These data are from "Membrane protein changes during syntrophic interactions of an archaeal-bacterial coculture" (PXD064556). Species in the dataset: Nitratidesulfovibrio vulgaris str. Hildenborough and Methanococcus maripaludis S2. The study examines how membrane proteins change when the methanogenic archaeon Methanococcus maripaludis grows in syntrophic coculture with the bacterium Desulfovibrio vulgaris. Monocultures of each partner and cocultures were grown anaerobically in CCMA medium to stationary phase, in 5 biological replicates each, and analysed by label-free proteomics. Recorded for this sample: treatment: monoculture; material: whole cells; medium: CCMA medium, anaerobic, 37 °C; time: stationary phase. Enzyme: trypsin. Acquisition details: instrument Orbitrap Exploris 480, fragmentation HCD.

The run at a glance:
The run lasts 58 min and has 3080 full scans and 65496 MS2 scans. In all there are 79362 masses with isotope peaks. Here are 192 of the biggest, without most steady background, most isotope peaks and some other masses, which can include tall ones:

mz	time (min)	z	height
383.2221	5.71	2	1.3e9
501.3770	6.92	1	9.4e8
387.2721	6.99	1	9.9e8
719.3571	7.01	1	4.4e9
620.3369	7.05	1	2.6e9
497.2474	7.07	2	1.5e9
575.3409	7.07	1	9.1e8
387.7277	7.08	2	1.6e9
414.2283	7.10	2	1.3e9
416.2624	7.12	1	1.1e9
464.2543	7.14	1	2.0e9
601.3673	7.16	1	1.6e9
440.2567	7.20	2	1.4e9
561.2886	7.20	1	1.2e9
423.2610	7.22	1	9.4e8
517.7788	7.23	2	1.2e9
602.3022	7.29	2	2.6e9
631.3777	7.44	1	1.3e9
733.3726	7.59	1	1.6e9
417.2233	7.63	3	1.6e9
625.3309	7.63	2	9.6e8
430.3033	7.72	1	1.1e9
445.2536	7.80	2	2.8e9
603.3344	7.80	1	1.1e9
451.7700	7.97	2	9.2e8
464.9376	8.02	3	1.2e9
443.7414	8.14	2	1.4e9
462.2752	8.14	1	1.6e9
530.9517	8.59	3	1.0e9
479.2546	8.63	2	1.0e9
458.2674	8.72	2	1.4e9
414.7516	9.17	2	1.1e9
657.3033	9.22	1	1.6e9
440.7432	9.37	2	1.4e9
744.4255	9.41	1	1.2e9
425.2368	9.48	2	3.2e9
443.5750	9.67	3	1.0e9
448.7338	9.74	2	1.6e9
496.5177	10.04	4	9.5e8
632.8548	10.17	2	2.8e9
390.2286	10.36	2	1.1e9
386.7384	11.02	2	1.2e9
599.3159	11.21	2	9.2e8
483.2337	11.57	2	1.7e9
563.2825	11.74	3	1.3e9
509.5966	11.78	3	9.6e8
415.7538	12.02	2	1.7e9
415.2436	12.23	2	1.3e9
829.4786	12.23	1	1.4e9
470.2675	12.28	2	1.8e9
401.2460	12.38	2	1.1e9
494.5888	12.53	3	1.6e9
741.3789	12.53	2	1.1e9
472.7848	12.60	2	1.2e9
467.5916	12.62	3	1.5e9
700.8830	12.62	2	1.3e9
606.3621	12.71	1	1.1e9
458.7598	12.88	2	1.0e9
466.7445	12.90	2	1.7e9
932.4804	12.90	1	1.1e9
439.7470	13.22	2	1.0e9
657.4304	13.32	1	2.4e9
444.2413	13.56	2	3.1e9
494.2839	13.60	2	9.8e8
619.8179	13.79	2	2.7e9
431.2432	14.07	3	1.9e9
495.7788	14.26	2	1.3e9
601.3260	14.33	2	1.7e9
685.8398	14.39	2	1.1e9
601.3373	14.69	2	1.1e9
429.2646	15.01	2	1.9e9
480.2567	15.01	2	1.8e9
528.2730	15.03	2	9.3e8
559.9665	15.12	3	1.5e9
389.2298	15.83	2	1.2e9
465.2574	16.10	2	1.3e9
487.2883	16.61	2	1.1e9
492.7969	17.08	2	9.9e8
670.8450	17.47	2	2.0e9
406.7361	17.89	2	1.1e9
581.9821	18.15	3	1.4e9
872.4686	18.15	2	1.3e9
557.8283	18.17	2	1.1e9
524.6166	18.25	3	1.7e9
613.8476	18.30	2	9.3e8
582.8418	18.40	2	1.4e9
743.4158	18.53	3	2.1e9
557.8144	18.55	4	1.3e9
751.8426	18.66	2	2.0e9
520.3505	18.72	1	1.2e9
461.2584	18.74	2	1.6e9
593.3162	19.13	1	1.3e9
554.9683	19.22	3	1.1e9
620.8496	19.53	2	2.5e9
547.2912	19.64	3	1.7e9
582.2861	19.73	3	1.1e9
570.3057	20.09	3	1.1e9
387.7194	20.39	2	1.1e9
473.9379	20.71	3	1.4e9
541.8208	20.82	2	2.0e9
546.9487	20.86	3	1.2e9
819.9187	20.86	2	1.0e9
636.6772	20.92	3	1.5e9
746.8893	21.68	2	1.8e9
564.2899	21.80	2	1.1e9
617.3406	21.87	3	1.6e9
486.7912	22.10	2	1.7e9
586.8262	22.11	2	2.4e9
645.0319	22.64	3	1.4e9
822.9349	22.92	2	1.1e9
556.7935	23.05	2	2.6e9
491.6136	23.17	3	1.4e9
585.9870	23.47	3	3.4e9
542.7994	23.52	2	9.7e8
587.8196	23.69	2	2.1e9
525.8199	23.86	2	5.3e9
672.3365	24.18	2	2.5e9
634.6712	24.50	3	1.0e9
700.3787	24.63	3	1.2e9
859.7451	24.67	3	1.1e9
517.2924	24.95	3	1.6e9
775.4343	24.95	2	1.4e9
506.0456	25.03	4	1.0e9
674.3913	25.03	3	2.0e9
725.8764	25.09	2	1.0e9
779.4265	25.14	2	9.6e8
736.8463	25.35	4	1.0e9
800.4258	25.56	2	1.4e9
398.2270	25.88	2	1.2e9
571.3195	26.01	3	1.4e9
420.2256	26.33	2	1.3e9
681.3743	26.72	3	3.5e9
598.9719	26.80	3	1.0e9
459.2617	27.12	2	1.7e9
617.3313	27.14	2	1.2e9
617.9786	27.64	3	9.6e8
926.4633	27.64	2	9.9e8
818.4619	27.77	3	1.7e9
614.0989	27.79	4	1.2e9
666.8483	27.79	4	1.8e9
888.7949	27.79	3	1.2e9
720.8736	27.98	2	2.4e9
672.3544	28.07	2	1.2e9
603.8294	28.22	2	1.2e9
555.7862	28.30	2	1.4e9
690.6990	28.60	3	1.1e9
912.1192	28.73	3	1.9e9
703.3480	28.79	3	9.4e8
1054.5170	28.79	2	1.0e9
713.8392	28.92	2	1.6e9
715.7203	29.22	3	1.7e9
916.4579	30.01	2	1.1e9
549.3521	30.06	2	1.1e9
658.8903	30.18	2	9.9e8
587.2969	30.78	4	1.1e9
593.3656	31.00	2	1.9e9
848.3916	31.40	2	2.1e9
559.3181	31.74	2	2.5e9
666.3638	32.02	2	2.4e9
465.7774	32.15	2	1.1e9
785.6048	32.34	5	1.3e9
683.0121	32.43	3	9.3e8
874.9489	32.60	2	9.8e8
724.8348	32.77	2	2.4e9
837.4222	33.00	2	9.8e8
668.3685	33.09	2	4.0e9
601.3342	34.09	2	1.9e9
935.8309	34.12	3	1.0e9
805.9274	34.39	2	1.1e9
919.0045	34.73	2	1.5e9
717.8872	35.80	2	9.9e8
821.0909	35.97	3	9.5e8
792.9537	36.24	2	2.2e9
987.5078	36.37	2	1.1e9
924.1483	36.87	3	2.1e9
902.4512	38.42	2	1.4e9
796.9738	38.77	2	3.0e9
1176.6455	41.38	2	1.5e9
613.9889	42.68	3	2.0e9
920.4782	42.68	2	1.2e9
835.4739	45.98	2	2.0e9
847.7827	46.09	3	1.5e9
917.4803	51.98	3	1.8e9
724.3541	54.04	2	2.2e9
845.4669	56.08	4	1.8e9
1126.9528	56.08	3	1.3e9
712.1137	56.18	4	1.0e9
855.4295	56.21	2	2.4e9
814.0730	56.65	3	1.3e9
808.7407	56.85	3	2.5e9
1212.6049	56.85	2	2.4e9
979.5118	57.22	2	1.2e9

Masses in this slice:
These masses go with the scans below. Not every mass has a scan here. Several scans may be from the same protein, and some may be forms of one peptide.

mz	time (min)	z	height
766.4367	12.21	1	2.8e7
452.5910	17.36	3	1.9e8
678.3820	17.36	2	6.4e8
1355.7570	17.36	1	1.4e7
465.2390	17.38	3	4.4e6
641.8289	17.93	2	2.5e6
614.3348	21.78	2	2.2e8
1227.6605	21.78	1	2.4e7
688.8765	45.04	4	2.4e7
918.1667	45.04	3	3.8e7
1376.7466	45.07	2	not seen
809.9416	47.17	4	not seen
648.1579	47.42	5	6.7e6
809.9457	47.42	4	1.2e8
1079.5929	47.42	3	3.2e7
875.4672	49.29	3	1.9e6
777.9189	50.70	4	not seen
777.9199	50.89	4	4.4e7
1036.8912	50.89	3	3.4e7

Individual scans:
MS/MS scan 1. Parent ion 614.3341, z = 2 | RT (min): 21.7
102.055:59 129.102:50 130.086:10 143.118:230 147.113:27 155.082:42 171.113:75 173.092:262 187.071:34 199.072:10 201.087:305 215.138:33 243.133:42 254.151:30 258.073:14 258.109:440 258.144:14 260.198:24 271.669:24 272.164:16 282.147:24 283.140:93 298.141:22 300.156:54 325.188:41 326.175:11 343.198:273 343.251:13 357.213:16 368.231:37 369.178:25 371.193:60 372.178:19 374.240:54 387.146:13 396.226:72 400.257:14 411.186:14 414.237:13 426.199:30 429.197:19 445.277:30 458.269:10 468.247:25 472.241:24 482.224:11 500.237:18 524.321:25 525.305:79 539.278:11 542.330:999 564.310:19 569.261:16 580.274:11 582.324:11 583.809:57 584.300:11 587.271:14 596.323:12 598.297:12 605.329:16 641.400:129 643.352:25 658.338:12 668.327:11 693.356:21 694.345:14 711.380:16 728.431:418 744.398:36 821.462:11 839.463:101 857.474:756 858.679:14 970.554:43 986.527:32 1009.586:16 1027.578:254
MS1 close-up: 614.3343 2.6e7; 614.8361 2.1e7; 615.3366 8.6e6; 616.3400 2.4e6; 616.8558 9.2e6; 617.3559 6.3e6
Peak annotations:
mz,ion
147.113,y1 +K
260.198,y2 +L
374.240,y3 +N
445.277,y4 +A
542.330,y5 +P
641.400,y6 +V
728.431,y7 +S
857.474,y8 +E
970.554,y9 +I
1027.578,y10 +G
201.087,b2 +AE
258.109,b3 +G
371.193,b4 +I
500.237,b5 +E
587.271,b6 +S
129.102,y1-H2O
130.086,y1-NH3
357.213,y3-NH3
525.305,y5-NH3
839.463,y8-H2O
482.224,b5-H2O
569.261,b6-H2O
668.327,b7-H2O
173.092,a2
343.198,a4
472.241,a5
605.329,precursor-H2O++
143.118,internal-GI-CO
171.113,internal-GI
187.071,internal-EG
215.138,internal-IE-CO
243.133,internal-IE
282.147,internal-EGI-H2O
283.140,internal-PAN
300.156,internal-EGI
396.226,internal-PANL
429.197,internal-EGIE
102.055,E immonium
Interpretation: AEGIESVPANLK (0.99)
Protein: Glutamine synthetase (glnA, O59648)

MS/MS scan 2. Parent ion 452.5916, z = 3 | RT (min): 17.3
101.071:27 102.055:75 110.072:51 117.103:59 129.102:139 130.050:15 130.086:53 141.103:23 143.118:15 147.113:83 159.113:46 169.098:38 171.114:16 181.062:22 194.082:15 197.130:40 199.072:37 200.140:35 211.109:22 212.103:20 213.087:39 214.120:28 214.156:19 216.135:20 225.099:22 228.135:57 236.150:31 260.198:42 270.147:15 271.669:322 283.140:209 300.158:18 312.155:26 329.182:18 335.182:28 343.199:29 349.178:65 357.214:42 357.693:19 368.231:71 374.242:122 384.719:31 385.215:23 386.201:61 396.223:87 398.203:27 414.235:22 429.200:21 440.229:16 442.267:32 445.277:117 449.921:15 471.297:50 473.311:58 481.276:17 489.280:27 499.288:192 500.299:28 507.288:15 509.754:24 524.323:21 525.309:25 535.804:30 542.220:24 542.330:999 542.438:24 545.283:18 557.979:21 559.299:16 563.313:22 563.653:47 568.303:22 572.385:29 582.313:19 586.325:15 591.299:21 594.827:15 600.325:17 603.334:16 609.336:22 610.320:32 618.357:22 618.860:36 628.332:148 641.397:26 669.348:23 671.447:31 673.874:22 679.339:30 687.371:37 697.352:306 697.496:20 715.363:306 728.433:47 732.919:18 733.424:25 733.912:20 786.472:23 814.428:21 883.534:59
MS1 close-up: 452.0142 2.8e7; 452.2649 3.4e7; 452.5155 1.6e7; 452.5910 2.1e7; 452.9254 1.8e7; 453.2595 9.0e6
Relative to scan 1, the neutral mass is about 128.10 Da heavier. Recurring here: that scan's y1, y2, y3, y4, y5, y6 and y7. Moved by the same mass: that scan's b2 to 329.182 (b3 here), b3 to 386.201 (b4 here), b4 to 499.288 (b5 here), b5 to 628.332 (b6 here), b6 to 715.363 (b7 here).
Peak annotations:
mz,ion
147.113,y1 +K
260.198,y2 +L
374.242,y3 +N
445.277,y4 +A
542.330,y5 +P
271.669,y5++
641.397,y6 +V
728.433,y7 +S
343.199,y10+++ +GIE
200.140,b2 +KA
329.182,b3 +E
386.201,b4 +G
499.288,b5 +I
628.332,b6 +E
715.363,b7 +S
814.428,b8 +V
129.102,y1-H2O
130.086,y1-NH3
357.214,y3-NH3
525.309,y5-NH3
312.155,b3-NH3
481.276,b5-H2O
610.320,b6-H2O
697.352,b7-H2O
349.178,b7-H2O++
471.297,a5
687.371,a7
141.103,internal-PA-CO
143.118,internal-GI-CO
169.098,internal-PA
171.114,internal-GI
197.130,internal-VP
283.140,internal-PAN
300.158,internal-EGI
396.223,internal-PANL
429.200,internal-EGIE
102.055,E immonium
Interpretation: KAEGIESVPANLK (0.99)
Protein: Glutamine synthetase (glnA, O59648)
Another precursor seems to contribute: VQLTQHSKPDVVVNIK (4+), giving b2 228.135, b4 442.267, y4 473.311, y6 671.447, y7 786.472

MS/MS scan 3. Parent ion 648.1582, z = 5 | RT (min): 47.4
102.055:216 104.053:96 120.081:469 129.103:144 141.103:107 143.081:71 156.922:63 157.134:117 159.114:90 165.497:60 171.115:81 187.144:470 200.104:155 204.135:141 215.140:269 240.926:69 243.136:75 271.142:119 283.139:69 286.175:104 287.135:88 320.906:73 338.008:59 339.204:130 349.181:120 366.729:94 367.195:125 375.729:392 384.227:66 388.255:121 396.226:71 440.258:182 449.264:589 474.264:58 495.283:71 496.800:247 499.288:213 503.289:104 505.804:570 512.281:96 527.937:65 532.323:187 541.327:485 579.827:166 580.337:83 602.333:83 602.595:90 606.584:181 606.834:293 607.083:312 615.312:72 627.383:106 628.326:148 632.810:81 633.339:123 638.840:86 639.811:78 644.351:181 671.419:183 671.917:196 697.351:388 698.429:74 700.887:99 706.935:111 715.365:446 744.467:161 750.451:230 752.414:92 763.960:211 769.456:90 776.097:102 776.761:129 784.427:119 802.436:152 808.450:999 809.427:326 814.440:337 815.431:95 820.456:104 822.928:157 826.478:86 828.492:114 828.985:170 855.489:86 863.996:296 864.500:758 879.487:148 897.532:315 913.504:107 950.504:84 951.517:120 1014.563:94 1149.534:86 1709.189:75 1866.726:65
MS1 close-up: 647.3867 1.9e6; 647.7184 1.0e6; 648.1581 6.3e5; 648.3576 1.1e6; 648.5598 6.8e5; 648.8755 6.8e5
Relative to scan 2, the neutral mass is about 1881.00 Da heavier. Shared peaks include scan 2's b5, b6, b7 and b8.
Peak annotations:
mz,ion
204.135,y2 +GK
159.114,y3++ +L
388.255,y4 +A
503.289,y5 +D
744.467,y7 +LK
579.827,y11++
644.351,y12++ +E
700.887,y13++ +L
822.928,y15++ +DE
950.504,y18++ +AAL
1014.563,y19++ +K
752.414,y21+++ +NL
776.097,y22+++ +A
808.450,y23+++ +P
913.504,y26+++ +ESV
499.288,b5
628.326,b6 +E
715.365,b7 +S
814.440,b8 +V
129.103,y1-H2O
243.136,y5-H2O++
697.351,b7-H2O
349.181,b7-H2O++
283.139,internal-PAN
396.226,internal-PANL
102.055,E immonium
Interpretation: KAEGIESVPANLKAALDELENNSVLKDALGK (0.99)
Protein: Glutamine synthetase (glnA, O59648)

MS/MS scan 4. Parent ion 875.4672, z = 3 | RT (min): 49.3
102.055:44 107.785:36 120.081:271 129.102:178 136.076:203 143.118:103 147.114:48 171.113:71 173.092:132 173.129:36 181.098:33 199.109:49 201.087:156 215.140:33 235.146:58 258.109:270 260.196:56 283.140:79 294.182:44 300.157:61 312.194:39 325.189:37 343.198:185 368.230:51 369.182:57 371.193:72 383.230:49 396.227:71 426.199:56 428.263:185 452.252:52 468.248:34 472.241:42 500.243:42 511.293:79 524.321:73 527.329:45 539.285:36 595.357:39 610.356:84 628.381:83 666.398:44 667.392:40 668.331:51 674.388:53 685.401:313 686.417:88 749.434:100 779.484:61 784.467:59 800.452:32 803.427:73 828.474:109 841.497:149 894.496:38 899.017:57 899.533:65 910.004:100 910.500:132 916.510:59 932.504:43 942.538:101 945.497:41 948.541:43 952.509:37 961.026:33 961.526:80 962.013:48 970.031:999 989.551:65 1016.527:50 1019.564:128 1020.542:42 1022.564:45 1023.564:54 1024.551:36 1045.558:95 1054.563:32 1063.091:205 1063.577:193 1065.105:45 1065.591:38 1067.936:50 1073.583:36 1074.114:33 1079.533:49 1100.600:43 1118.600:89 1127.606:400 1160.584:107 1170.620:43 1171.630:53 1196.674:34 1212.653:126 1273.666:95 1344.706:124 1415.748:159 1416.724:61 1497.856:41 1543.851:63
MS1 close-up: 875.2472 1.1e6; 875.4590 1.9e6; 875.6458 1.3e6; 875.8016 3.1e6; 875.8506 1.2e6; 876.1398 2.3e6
Against scan 1, the neutral mass is about 1396.73 Da heavier. The peaks in common include scan 1's b2, b3, b4, b5, y1 and y2.
Peak annotations:
mz,ion
147.114,y1 +K
260.196,y2 +L
674.388,y6
803.427,y7 +E
916.510,y8 +L
1045.558,y9 +E
1160.584,y10 +D
1273.666,y11 +L
1344.706,y12 +A
1415.748,y13 +A
1543.851,y14 +K
970.031,y18++
1019.564,y19++ +V
1063.091,y20++ +S
1127.606,y21++ +E
1212.653,y23++ +GI
201.087,b2 +AE
258.109,b3 +G
371.193,b4 +I
500.243,b5 +E
129.102,y1-H2O
215.140,y4-NH3++
961.026,y18-H2O++
961.526,y18-NH3++
1054.563,y20-NH3++
1118.600,y21-H2O++
668.331,b7-H2O
173.092,a2
343.198,a4
472.241,a5
143.118,internal-GI-CO
171.113,internal-GI
283.140,internal-PAN
300.157,internal-EGI
396.227,internal-PANL
524.321,internal-PANLK
595.357,internal-PANLKA
102.055,E immonium
Interpretation: AEGIESVPANLKAALDELENNSVLK (0.99)
Protein: Glutamine synthetase (glnA, O59648)

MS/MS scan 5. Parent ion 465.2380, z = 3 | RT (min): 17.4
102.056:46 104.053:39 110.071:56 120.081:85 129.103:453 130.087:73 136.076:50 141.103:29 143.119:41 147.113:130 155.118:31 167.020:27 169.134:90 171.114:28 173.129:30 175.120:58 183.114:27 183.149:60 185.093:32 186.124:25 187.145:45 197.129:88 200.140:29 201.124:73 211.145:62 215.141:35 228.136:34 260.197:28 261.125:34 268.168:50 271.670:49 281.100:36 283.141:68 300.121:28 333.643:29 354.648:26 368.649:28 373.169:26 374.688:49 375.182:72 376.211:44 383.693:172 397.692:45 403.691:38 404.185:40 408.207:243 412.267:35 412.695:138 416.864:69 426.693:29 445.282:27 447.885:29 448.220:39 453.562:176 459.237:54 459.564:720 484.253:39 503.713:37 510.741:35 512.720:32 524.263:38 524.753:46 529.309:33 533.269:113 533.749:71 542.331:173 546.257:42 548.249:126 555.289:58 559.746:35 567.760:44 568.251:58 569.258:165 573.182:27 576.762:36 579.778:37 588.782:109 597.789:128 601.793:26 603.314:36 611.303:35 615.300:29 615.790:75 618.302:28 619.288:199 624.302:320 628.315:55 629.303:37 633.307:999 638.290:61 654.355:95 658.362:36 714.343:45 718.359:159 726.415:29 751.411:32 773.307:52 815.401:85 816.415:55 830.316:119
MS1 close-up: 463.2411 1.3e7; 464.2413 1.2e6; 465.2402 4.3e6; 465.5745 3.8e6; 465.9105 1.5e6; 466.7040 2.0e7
Relative to scan 2, the neutral mass is about 37.94 Da heavier. Shared peaks include that scan's b2, y1, y2, y4, y5 and y5++.
Peak annotations:
mz,ion
147.113,y1 +K
260.197,y2 +L
445.282,y4 +AN
542.331,y5 +P
271.670,y5++
533.269,y10++
597.789,y11++ +E
633.307,y12++ +A
200.140,b2 +KA
333.643,b6++
426.693,b8++ +SV
510.741,b10++ +PA
567.760,b11++ +N
624.302,b12++ +L
129.103,y1-H2O
130.087,y1-NH3
524.263,y10-H2O++
524.753,y10-NH3++
588.782,y11-H2O++
183.114,b2-NH3
185.093,b4-NH3++
368.649,b7-NH3++
615.300,b12-H2O++
615.790,b12-NH3++
459.237,precursor-H2O+++
459.564,precursor-NH3+++
143.119,internal-GI-CO
169.134,internal-VP-CO
171.114,internal-GI
197.129,internal-VP
228.136,internal-NL
268.168,internal-VPA
283.141,internal-PAN
102.056,E immonium
Interpretation: KAEGIESVPANLK with a calcium ion in place of two protons (+37.947 Da) (unlocalised) (0.90)
Protein: Glutamine synthetase (glnA, O59648)

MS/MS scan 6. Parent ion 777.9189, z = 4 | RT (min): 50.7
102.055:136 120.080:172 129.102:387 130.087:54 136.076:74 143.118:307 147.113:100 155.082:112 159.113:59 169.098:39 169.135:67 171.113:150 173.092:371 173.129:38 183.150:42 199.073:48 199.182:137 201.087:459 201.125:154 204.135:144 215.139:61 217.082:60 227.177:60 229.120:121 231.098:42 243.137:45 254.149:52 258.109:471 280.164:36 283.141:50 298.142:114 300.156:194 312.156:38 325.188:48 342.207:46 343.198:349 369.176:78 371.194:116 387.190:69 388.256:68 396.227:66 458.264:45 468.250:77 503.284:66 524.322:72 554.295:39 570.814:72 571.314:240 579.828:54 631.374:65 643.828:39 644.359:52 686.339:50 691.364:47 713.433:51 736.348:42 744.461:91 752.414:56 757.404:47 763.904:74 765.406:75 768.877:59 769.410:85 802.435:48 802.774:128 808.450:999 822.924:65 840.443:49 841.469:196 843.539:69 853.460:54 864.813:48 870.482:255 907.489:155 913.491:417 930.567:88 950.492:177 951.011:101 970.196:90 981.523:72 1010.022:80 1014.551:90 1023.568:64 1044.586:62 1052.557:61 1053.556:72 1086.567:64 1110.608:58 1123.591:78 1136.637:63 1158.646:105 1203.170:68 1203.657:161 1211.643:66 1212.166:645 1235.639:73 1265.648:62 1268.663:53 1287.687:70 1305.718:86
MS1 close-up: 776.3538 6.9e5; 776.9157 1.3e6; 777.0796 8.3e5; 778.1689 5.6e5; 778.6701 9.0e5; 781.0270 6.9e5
Against scan 3, the neutral mass is about 128.11 Da lighter. The peaks in common include scan 3's y11++, y12++, y15++, y18++, y19++, y21+++, y23+++ and y26+++. Moved by the same mass: that scan's b8 to 686.339 (b7 here).
Peak annotations:
mz,ion
147.113,y1 +K
204.135,y2 +G
159.113,y3++ +L
388.256,y4 +A
503.284,y5 +D
631.374,y6 +K
744.461,y7 +L
843.539,y8 +V
930.567,y9 +S
1158.646,y11 +NN
579.828,y11++
1287.687,y12 +E
644.359,y12++
765.406,y14++ +EL
822.924,y15++ +D
950.492,y18++ +AAL
1014.551,y19++ +K
752.414,y21+++ +NL
1212.166,y23++ +PA
808.450,y23+++
841.469,y24+++ +V
870.482,y25+++ +S
913.491,y26+++ +E
970.196,y28+++ +GI
201.087,b2 +AE
258.109,b3 +G
371.194,b4 +I
686.339,b7 +ESV
129.102,y1-H2O
130.087,y1-NH3
243.137,y5-H2O++
570.814,y11-H2O++
571.314,y11-NH3++
1203.170,y23-H2O++
1203.657,y23-NH3++
173.092,a2
343.198,a4
143.118,internal-GI-CO
169.098,internal-PA
171.113,internal-GI
199.073,internal-ES-H2O
201.125,internal-LD-CO
217.082,internal-ES
229.120,internal-LD
283.141,internal-PAN
300.156,internal-EGI
387.190,internal-GIES
396.227,internal-PANL
524.322,internal-PANLK
102.055,E immonium
Interpretation: AEGIESVPANLKAALDELENNSVLKDALGK (0.99)
Protein: Glutamine synthetase (glnA, O59648)

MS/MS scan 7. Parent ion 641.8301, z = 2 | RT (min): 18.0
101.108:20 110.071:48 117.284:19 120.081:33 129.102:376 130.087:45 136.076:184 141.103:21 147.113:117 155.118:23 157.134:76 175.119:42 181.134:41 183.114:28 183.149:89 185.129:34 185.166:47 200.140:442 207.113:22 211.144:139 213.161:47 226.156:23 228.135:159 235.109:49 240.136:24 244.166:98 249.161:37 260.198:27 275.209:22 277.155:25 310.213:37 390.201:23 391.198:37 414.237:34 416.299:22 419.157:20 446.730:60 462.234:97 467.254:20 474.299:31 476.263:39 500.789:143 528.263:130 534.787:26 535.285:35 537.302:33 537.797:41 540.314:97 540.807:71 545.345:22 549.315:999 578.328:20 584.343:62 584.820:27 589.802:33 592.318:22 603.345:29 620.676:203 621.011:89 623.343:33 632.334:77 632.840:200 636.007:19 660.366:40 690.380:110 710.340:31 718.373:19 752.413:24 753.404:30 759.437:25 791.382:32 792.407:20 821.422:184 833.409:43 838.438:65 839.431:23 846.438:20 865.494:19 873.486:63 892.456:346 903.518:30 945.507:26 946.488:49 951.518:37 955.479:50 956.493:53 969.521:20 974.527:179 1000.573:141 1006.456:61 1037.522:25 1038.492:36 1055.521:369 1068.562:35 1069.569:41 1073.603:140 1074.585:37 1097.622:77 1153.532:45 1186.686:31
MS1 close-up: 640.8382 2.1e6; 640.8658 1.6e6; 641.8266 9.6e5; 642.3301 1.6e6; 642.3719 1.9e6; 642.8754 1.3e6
Peak annotations:
mz,ion
147.113,y1 +K
275.209,y2 +K
474.299,y4 +AQ
603.345,y5 +E
690.380,y6 +S
1055.521,y9 +FAM[Oxidation]
528.263,y9++
228.135,b2 +NI
129.102,y1-H2O
130.087,y1-NH3
1037.522,y9-H2O
1038.492,y9-NH3
200.140,a2
101.108,K immonium
120.081,F immonium
Interpretation: NIFAM[Oxidation]SEAQKK (0.99)
Protein: Glutamine synthetase (glnA, O59648)

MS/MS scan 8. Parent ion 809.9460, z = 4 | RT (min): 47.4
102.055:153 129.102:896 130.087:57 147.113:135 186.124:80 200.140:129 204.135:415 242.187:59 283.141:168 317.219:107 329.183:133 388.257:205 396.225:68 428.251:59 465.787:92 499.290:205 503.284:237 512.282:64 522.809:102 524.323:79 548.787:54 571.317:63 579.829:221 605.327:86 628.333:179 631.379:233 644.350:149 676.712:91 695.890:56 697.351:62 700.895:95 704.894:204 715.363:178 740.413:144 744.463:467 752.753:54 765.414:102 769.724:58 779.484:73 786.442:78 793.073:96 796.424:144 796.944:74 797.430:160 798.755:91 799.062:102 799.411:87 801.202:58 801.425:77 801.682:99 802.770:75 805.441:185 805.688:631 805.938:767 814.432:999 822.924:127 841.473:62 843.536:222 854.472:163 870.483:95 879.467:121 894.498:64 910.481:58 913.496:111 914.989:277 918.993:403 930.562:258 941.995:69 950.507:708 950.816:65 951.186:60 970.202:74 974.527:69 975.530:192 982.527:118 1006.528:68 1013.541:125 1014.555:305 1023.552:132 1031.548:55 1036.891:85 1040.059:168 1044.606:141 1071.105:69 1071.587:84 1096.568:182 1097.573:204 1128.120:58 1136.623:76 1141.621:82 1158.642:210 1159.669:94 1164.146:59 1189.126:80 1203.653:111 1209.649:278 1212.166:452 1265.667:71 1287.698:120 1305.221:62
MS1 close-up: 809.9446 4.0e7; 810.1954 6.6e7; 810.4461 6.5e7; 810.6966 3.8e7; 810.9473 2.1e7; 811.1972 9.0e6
Same neutral mass as scan 3, in a different charge state and at about the same time. The peaks in common include scan 3's y7, y11++, y12++, y13++, y15++, y18++, y19++ and y26+++.
Peak annotations:
mz,ion
147.113,y1 +K
204.135,y2 +G
317.219,y3 +L
388.257,y4 +A
503.284,y5 +D
631.379,y6 +K
744.463,y7 +L
843.536,y8 +V
930.562,y9 +S
465.787,y9++
1044.606,y10 +N
522.809,y10++
1158.642,y11 +N
579.829,y11++
1287.698,y12 +E
644.350,y12++
700.895,y13++ +L
765.414,y14++ +E
822.924,y15++ +D
879.467,y16++ +L
914.989,y17++ +A
950.507,y18++ +A
1014.555,y19++ +K
676.712,y19+++
1071.105,y20++ +L
1128.120,y21++ +N
1212.166,y23++ +PA
841.473,y24+++ +V
1305.221,y25++ +S
870.483,y25+++
913.496,y26+++ +E
951.186,y27+++ +I
970.202,y28+++ +G
1036.891,y30+++ +AE
200.140,b2 +KA
329.183,b3 +E
499.290,b5 +GI
628.333,b6 +E
715.363,b7 +S
814.432,b8 +V
982.527,b10 +PA
1096.568,b11 +N
548.787,b11++
1209.649,b12 +L
605.327,b12++
704.894,b14++ +KA
740.413,b15++ +A
854.472,b17++ +LD
918.993,b18++ +E
975.530,b19++ +L
1040.059,b20++ +E
769.724,b22+++ +NN
798.755,b23+++ +S
129.102,y1-H2O
130.087,y1-NH3
186.124,y2-H2O
1141.621,y11-NH3
571.317,y11-NH3++
941.995,y18-NH3++
1203.653,y23-NH3++
697.351,b7-H2O
796.424,b8-H2O
695.890,b14-H2O++
910.481,b18-NH3++
1031.548,b20-NH3++
786.442,a8
805.441,precursor-H2O++++
805.688,precursor-NH3++++
242.187,internal-LK
283.141,internal-PAN
396.225,internal-PANL
428.251,internal-LKDA
524.323,internal-PANLK
102.055,E immonium
805.938,precursor-NH3++++ isotope
1097.573,b11 isotope
Interpretation: KAEGIESVPANLKAALDELENNSVLKDALGK (0.99)
Protein: Glutamine synthetase (glnA, O59648)

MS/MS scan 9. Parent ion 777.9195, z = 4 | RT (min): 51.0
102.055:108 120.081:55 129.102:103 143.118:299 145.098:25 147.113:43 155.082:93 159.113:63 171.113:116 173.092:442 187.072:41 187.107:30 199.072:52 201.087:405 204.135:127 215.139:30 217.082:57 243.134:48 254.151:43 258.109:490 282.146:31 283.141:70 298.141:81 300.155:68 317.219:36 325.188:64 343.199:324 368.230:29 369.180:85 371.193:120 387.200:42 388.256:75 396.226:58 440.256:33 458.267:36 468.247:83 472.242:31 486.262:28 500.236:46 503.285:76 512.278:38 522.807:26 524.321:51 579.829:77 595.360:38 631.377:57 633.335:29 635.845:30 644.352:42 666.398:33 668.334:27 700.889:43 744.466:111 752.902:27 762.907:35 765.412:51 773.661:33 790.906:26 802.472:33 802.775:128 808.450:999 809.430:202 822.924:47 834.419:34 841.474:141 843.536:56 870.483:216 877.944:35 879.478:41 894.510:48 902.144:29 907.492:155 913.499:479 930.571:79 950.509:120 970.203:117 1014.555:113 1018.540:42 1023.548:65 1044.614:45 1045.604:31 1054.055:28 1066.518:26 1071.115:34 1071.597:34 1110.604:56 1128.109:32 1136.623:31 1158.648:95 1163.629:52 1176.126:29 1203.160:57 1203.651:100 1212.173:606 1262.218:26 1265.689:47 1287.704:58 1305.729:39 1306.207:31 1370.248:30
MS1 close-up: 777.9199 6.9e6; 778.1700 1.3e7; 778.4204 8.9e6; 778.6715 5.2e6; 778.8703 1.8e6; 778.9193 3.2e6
Same precursor as scan 6 and at about the same time. Shared peaks include scan 6's y18++, y19++, y23++, y23+++, y24+++, y25+++, y26+++ and y28+++.
Peak annotations:
mz,ion
147.113,y1 +K
204.135,y2 +G
317.219,y3 +L
159.113,y3++
388.256,y4 +A
503.285,y5 +D
631.377,y6 +K
744.466,y7 +L
843.536,y8 +V
930.571,y9 +S
1044.614,y10 +N
522.807,y10++
1158.648,y11 +N
579.829,y11++
1287.704,y12 +E
644.352,y12++
700.889,y13++ +L
765.412,y14++ +E
822.924,y15++ +D
879.478,y16++ +L
950.509,y18++ +AA
1014.555,y19++ +K
1071.115,y20++ +L
1128.109,y21++ +N
1163.629,y22++ +A
1212.173,y23++ +P
808.450,y23+++
841.474,y24+++ +V
870.483,y25+++ +S
913.499,y26+++ +E
970.203,y28+++ +GI
201.087,b2 +AE
258.109,b3 +G
371.193,b4 +I
500.236,b5 +E
129.102,y1-H2O
187.107,y2-NH3
486.262,y5-NH3
635.845,y12-NH3++
1203.160,y23-H2O++
1203.651,y23-NH3++
668.334,b7-H2O
173.092,a2
343.199,a4
472.242,a5
773.661,precursor-NH3++++
143.118,internal-GI-CO
171.113,internal-GI
187.072,internal-EG
199.072,internal-ES-H2O
215.139,internal-IE-CO
217.082,internal-ES
243.134,internal-IE
282.146,internal-EGI-H2O
283.141,internal-PAN
300.155,internal-EGI
396.226,internal-PANL
524.321,internal-PANLK
595.360,internal-PANLKA
102.055,E immonium
Interpretation: AEGIESVPANLKAALDELENNSVLKDALGK (0.99)
Protein: Glutamine synthetase (glnA, O59648)

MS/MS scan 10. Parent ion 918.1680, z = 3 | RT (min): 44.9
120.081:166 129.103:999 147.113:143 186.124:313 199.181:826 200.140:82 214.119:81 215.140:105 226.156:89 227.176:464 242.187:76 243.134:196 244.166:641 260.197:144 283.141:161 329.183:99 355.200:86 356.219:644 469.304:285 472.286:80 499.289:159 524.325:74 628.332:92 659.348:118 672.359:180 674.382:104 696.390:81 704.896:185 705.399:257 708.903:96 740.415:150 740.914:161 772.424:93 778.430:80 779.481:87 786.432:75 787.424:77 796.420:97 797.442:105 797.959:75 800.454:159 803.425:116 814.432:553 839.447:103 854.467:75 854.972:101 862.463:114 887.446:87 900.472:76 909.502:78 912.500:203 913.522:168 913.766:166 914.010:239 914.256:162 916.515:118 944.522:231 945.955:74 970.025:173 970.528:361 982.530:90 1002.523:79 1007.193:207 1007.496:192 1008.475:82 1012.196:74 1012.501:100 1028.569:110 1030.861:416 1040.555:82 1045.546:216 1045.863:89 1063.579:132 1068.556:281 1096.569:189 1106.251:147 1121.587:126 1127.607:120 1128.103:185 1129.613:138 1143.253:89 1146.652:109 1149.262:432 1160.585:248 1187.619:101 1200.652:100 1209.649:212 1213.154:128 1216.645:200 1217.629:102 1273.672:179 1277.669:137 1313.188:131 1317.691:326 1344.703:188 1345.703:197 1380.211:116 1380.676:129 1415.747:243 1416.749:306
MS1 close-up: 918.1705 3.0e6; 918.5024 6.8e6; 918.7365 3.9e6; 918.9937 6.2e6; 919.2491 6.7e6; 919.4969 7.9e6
Relative to scan 4, the neutral mass is about 128.10 Da heavier. Shared peaks include scan 4's y8, y9, y10, y11, y12, y13, y18++ and y21++. Moved by the same mass: that scan's b2 to 329.183 (b3 here), b4 to 499.289 (b5 here), b5 to 628.332 (b6 here).
Peak annotations:
mz,ion
147.113,y1 +K
260.197,y2 +L
674.382,y6
803.425,y7 +E
916.515,y8 +L
1045.546,y9 +E
1160.585,y10 +D
1273.672,y11 +L
1344.703,y12 +A
1415.747,y13 +A
772.424,y14++ +K
970.025,y18++
1127.607,y21++ +ESV
200.140,b2 +KA
329.183,b3 +E
499.289,b5 +GI
628.332,b6 +E
814.432,b8 +SV
982.530,b10 +PA
1096.569,b11 +N
1209.649,b12 +L
704.896,b14++ +KA
740.415,b15++ +A
854.467,b17++ +LD
129.103,y1-H2O
242.187,y2-H2O
215.140,y4-NH3++
796.420,b8-H2O
696.390,b14-NH3++
912.500,precursor-NH3+++
283.141,internal-PAN
355.200,internal-SVPA
524.325,internal-PANLK
705.399,b14++ isotope
740.914,b15++ isotope
854.972,b17++ isotope
970.528,y18++ isotope
1128.103,y21++ isotope
1345.703,y12 isotope
1416.749,y13 isotope
Interpretation: KAEGIESVPANLKAALDELENNSVLK (0.99)
Protein: Glutamine synthetase (glnA, O59648)

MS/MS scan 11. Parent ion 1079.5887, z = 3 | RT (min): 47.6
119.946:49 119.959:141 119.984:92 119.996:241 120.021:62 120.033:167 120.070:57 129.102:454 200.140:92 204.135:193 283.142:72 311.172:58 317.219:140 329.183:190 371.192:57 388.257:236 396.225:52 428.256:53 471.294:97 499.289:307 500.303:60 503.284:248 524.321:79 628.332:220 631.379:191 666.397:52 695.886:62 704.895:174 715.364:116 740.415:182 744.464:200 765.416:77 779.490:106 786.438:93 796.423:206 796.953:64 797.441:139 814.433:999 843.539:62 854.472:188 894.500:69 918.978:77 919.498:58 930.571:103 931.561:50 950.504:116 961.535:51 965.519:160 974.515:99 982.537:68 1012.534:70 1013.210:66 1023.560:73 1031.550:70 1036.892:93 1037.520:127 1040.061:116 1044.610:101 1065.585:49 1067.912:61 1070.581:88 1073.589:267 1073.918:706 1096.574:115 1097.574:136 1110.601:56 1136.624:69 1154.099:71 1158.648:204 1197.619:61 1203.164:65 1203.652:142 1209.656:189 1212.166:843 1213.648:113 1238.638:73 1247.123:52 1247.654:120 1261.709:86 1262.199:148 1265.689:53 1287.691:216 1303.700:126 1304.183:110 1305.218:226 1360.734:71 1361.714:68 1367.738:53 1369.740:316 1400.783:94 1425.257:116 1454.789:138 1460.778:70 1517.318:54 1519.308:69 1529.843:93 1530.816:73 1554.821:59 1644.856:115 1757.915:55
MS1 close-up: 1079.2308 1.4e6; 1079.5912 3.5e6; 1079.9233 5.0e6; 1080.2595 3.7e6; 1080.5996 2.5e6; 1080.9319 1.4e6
Same neutral mass as scan 3, at another charge and at about the same time. Recurring here: scan 3's b6, b7, b8, y2, y4, y5, y7 and y18++.
Peak annotations:
mz,ion
204.135,y2 +GK
317.219,y3 +L
388.257,y4 +A
503.284,y5 +D
631.379,y6 +K
744.464,y7 +L
843.539,y8 +V
930.571,y9 +S
1044.610,y10 +N
1158.648,y11 +N
1287.691,y12 +E
1400.783,y13 +L
1529.843,y14 +E
765.416,y14++
1644.856,y15 +D
1757.915,y16 +L
950.504,y18++ +AA
1212.166,y23++
1261.709,y24++ +V
1305.218,y25++ +S
1369.740,y26++ +E
1454.789,y28++ +GI
1519.308,y29++ +E
1013.210,y29+++
1554.821,y30++ +A
1036.892,y30+++
200.140,b2 +KA
329.183,b3 +E
499.289,b5 +GI
628.332,b6 +E
715.364,b7 +S
814.433,b8 +V
982.537,b10 +PA
1096.574,b11 +N
1209.656,b12 +L
704.895,b14++ +KA
740.415,b15++ +A
796.953,b16++ +L
854.472,b17++ +D
918.978,b18++ +E
1040.061,b20++ +LE
1154.099,b22++ +NN
1197.619,b23++ +S
1303.700,b25++ +VL
1367.738,b26++ +K
1425.257,b27++ +D
1460.778,b28++ +A
1517.318,b29++ +L
129.102,y1-H2O
1203.164,y23-H2O++
1203.652,y23-NH3++
1360.734,y26-H2O++
311.172,b3-H2O
796.423,b8-H2O
695.886,b14-H2O++
1031.550,b20-NH3++
1238.638,b24-NH3++
471.294,a5
786.438,a8
1073.589,precursor-H2O+++
1073.918,precursor-NH3+++
283.142,internal-PAN
371.192,internal-AEGI
396.225,internal-PANL
524.321,internal-PANLK
1097.574,b11 isotope
Interpretation: KAEGIESVPANLKAALDELENNSVLKDALGK (0.99)
Protein: Glutamine synthetase (glnA, O59648)

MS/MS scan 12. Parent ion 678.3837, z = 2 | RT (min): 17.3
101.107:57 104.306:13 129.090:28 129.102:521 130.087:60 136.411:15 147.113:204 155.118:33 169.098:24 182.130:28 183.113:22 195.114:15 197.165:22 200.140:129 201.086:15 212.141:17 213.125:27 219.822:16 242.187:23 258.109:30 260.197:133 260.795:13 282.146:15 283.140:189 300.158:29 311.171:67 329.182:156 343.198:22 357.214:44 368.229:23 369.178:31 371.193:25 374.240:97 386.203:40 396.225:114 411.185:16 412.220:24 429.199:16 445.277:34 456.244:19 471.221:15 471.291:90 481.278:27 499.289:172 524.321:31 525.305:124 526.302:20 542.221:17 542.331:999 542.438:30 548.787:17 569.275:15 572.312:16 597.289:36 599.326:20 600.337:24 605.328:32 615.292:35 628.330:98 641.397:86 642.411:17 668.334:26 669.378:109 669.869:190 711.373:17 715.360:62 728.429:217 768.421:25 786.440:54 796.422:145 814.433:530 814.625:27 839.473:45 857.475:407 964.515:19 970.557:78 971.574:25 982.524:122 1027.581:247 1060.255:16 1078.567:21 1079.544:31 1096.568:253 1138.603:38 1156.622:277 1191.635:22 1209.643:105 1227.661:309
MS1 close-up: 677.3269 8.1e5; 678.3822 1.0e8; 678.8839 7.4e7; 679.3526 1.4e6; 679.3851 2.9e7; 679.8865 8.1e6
The same neutral mass as scan 2, in a different charge state and at about the same time. The peaks in common include scan 2's b8, y1, y2, y3, y4, y5, y6 and y7.
Peak annotations:
mz,ion
147.113,y1 +K
260.197,y2 +L
374.240,y3 +N
445.277,y4 +A
542.331,y5 +P
641.397,y6 +V
728.429,y7 +S
857.475,y8 +E
970.557,y9 +I
1027.581,y10 +G
1156.622,y11 +E
1227.661,y12 +A
200.140,b2 +KA
329.182,b3 +E
386.203,b4 +G
499.289,b5 +I
628.330,b6 +E
715.360,b7 +S
814.433,b8 +V
456.244,b9++ +P
982.524,b10 +A
1096.568,b11 +N
548.787,b11++
1209.643,b12 +L
605.328,b12++
129.102,y1-H2O
130.087,y1-NH3
242.187,y2-H2O
357.214,y3-NH3
525.305,y5-NH3
839.473,y8-H2O
1138.603,y11-H2O
182.130,b2-H2O
183.113,b2-NH3
311.171,b3-H2O
369.178,b4-NH3
481.278,b5-H2O
796.422,b8-H2O
964.515,b10-H2O
1078.567,b11-H2O
1079.544,b11-NH3
1191.635,b12-H2O
101.107,a1
471.291,a5
600.337,a6
786.440,a8
669.378,precursor-H2O++
669.869,precursor-NH3++
169.098,internal-PA
201.086,internal-AE
258.109,internal-AEG
282.146,internal-EGI-H2O
283.140,internal-PAN
300.158,internal-EGI
371.193,internal-AEGI
396.225,internal-PANL
429.199,internal-EGIE
Interpretation: KAEGIESVPANLK (0.99)
Protein: Glutamine synthetase (glnA, O59648)

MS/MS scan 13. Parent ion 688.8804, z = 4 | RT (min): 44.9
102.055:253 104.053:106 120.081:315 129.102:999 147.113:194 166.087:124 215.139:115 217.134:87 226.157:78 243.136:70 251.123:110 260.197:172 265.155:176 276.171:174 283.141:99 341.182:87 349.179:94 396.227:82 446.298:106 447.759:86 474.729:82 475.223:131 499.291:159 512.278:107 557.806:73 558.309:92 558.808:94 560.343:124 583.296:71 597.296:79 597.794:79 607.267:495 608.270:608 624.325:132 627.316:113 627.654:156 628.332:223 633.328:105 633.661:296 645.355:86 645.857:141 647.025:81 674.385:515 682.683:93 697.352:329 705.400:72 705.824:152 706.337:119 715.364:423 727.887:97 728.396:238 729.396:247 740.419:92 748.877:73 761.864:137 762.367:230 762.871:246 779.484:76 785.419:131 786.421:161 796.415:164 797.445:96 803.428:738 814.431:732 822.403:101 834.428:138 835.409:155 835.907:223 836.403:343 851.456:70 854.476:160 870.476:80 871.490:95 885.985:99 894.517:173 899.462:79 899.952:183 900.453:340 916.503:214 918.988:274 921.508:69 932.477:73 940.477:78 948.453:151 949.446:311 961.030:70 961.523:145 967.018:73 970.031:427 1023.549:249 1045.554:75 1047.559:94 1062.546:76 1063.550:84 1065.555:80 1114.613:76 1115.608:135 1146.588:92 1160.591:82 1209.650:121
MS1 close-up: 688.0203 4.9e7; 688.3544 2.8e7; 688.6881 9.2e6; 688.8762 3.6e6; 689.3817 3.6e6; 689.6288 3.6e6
Same neutral mass as scan 10, at another charge and at about the same time. Shared peaks include that scan's y1, y2, y6, y7, y8, y9, y10 and y18++.
Peak annotations:
mz,ion
147.113,y1 +K
260.197,y2 +L
446.298,y4 +SV
560.343,y5 +N
674.385,y6 +N
803.428,y7 +E
916.503,y8 +L
1045.554,y9 +E
1160.591,y10 +D
885.985,y16++
921.508,y17++ +A
970.031,y18++ +P
647.025,y18+++
499.291,b5
628.332,b6 +E
715.364,b7 +S
814.431,b8 +V
1209.650,b12
740.419,b15++ +KAA
854.476,b17++ +LD
918.988,b18++ +E
129.102,y1-H2O
215.139,y4-NH3++
785.419,y7-H2O
961.030,y18-H2O++
961.523,y18-NH3++
697.352,b7-H2O
349.179,b7-H2O++
796.415,b8-H2O
967.018,b19-NH3++
283.141,internal-PAN
396.227,internal-PANL
102.055,E immonium
Interpretation: KAEGIESVPANLKAALDELENNSVLK (0.99)
Protein: Glutamine synthetase (glnA, O59648)

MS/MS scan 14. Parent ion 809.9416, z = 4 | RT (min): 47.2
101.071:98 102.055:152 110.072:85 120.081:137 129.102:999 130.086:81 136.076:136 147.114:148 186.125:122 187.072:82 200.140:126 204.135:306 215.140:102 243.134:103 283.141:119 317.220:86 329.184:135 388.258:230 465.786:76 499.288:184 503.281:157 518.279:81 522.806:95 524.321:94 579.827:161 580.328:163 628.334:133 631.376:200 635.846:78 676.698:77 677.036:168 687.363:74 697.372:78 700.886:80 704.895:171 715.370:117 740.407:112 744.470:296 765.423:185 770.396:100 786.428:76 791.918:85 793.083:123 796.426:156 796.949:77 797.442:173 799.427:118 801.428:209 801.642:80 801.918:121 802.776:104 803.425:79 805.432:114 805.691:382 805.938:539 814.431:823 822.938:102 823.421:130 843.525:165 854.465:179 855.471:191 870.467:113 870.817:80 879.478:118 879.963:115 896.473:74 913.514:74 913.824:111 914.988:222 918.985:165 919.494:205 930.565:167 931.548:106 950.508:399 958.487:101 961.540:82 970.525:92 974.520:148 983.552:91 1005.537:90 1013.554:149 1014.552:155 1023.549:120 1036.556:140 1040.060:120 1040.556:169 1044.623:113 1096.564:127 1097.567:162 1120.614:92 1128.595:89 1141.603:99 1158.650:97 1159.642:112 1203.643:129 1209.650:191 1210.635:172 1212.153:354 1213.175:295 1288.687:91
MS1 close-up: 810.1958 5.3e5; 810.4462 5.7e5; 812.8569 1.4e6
The same neutral mass as scan 11, in a different charge state and at about the same time. Recurring here: scan 11's y7, y8, y9, y10, y11, y14++, y18++ and y23++.
Peak annotations:
mz,ion
147.114,y1 +K
204.135,y2 +G
317.220,y3 +L
388.258,y4 +A
503.281,y5 +D
631.376,y6 +K
744.470,y7 +L
843.525,y8 +V
930.565,y9 +S
465.786,y9++
1044.623,y10 +N
522.806,y10++
1158.650,y11 +N
579.827,y11++
700.886,y13++ +LE
765.423,y14++ +E
822.938,y15++ +D
879.478,y16++ +L
914.988,y17++ +A
950.508,y18++ +A
1014.552,y19++ +K
676.698,y19+++
1212.153,y23++
870.467,y25+++ +SV
200.140,b2 +KA
329.184,b3 +E
499.288,b5 +GI
628.334,b6 +E
715.370,b7 +S
814.431,b8 +V
1096.564,b11 +PAN
1209.650,b12 +L
704.895,b14++ +KA
740.407,b15++ +A
796.949,b16++ +L
854.465,b17++ +D
918.985,b18++ +E
1040.060,b20++ +LE
129.102,y1-H2O
130.086,y1-NH3
186.125,y2-H2O
1141.603,y11-NH3
635.846,y12-NH3++
1005.537,y19-H2O++
1203.643,y23-NH3++
796.426,b8-H2O
687.363,a7
805.432,precursor-H2O++++
805.691,precursor-NH3++++
187.072,internal-EG
215.140,internal-IE-CO
243.134,internal-IE
283.141,internal-PAN
524.321,internal-PANLK
102.055,E immonium
580.328,y11++ isotope
677.036,y19+++ isotope
805.938,precursor-NH3++++ isotope
919.494,b18++ isotope
1040.556,b20++ isotope
1097.567,b11 isotope
Interpretation: KAEGIESVPANLKAALDELENNSVLKDALGK (0.99)
Protein: Glutamine synthetase (glnA, O59648)

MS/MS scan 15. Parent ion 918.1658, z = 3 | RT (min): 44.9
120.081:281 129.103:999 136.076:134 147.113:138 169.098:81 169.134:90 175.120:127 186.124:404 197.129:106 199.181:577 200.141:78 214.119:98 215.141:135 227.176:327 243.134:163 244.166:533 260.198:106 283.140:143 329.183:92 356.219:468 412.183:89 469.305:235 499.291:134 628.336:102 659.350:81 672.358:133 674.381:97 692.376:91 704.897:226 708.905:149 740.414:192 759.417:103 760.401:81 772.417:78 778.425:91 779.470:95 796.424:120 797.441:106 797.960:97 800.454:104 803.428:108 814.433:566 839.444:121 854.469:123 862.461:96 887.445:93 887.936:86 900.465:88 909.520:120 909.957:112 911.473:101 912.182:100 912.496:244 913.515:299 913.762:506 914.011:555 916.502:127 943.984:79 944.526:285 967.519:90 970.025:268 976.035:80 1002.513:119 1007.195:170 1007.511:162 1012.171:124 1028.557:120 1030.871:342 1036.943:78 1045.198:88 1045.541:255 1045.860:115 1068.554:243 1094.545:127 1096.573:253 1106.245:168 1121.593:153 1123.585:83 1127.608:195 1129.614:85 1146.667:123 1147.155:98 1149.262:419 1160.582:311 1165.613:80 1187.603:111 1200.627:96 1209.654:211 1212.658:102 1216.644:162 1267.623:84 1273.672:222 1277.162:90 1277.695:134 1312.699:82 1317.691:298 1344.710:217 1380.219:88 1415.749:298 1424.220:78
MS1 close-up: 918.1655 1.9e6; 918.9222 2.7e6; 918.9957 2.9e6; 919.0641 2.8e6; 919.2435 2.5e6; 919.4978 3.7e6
Same precursor as scan 10 and at about the same time. Recurring here: scan 10's y9, y10, y11, y12, y13, y14++, y18++ and y21++.
Peak annotations:
mz,ion
147.113,y1 +K
260.198,y2 +L
674.381,y6
803.428,y7 +E
916.502,y8 +L
1045.541,y9 +E
1160.582,y10 +D
1273.672,y11 +L
1344.710,y12 +A
1415.749,y13 +A
772.417,y14++ +K
970.025,y18++
1127.608,y21++ +ESV
1212.658,y23++ +GI
1277.162,y24++ +E
1312.699,y25++ +A
200.141,b2 +KA
329.183,b3 +E
499.291,b5 +GI
628.336,b6 +E
814.433,b8 +SV
911.473,b9 +P
1096.573,b11 +AN
1209.654,b12 +L
704.897,b14++ +KA
740.414,b15++ +A
854.469,b17++ +LD
129.103,y1-H2O
215.141,y4-NH3++
796.424,b8-H2O
912.496,precursor-NH3+++
283.140,internal-PAN
Interpretation: KAEGIESVPANLKAALDELENNSVLK (0.99)
Protein: Glutamine synthetase (glnA, O59648)

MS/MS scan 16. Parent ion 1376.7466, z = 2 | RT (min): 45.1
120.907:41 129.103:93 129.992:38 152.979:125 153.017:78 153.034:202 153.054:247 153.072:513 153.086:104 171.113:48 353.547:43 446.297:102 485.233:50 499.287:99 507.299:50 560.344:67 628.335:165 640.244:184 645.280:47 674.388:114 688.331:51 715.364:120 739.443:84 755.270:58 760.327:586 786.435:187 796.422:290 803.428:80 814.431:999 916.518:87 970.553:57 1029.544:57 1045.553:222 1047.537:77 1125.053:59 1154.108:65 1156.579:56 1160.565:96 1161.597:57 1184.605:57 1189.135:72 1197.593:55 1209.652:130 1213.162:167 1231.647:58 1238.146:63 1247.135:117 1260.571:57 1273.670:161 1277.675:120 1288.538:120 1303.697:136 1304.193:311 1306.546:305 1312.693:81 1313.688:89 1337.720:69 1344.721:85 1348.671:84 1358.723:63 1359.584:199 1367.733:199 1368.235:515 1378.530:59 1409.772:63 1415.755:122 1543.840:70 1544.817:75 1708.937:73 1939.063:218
The same neutral mass as scan 15, at another charge and at about the same time. Shared peaks include scan 15's y7, y8, y9, y10, y11, y12, y13 and y25++.
Peak annotations:
mz,ion
446.297,y4
560.344,y5 +N
674.388,y6 +N
803.428,y7 +E
916.518,y8 +L
1045.553,y9 +E
1160.565,y10 +D
1273.670,y11 +L
1344.721,y12 +A
1415.755,y13 +A
1543.840,y14 +K
1939.063,y18
1312.693,y25++
499.287,b5
628.335,b6 +E
715.364,b7 +S
814.431,b8 +V
1209.652,b12
1337.720,b13 +K
1154.108,b22++
1197.593,b23++ +S
1247.135,b24++ +V
1303.697,b25++ +L
129.103,y1-H2O
1304.193,y25-NH3++
796.422,b8-H2O
1238.146,b24-H2O++
786.435,a8
1367.733,precursor-H2O++
1368.235,precursor-NH3++
171.113,internal-GI
Interpretation: KAEGIESVPANLKAALDELENNSVLK (0.99)
Protein: Glutamine synthetase (glnA, O59648)

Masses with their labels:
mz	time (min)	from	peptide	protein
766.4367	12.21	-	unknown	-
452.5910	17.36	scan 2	KAEGIESVPANLK	glnA
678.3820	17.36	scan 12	KAEGIESVPANLK	glnA
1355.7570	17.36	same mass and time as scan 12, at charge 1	KAEGIESVPANLK	glnA
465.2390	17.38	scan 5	KAEGIESVPANLK and a calcium ion in place of two protons (+37.947 Da), position not fixed by the fragments	glnA
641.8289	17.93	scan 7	NIFAM[Oxidation]SEAQKK	glnA
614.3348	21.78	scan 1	AEGIESVPANLK	glnA
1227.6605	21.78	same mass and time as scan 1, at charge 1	AEGIESVPANLK	glnA
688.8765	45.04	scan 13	KAEGIESVPANLKAALDELENNSVLK	glnA
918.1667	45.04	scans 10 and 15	KAEGIESVPANLKAALDELENNSVLK	glnA
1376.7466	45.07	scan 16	KAEGIESVPANLKAALDELENNSVLK	glnA
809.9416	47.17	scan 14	KAEGIESVPANLKAALDELENNSVLKDALGK	glnA
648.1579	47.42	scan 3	KAEGIESVPANLKAALDELENNSVLKDALGK	glnA
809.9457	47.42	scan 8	KAEGIESVPANLKAALDELENNSVLKDALGK	glnA
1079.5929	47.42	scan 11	KAEGIESVPANLKAALDELENNSVLKDALGK	glnA
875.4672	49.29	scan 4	AEGIESVPANLKAALDELENNSVLK	glnA
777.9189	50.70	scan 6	AEGIESVPANLKAALDELENNSVLKDALGK	glnA
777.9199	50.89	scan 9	AEGIESVPANLKAALDELENNSVLKDALGK	glnA
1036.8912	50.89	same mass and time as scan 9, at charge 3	AEGIESVPANLKAALDELENNSVLKDALGK	glnA

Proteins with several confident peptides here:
- Scans 1, 2, 3, 4, 5, 6, 7, 8, 9, 10, 11, 12, 13, 14, 15 and 16: 7 peptides of Glutamine synthetase (glnA, O59648). These scans cover residues 374-414 of its 446 residues.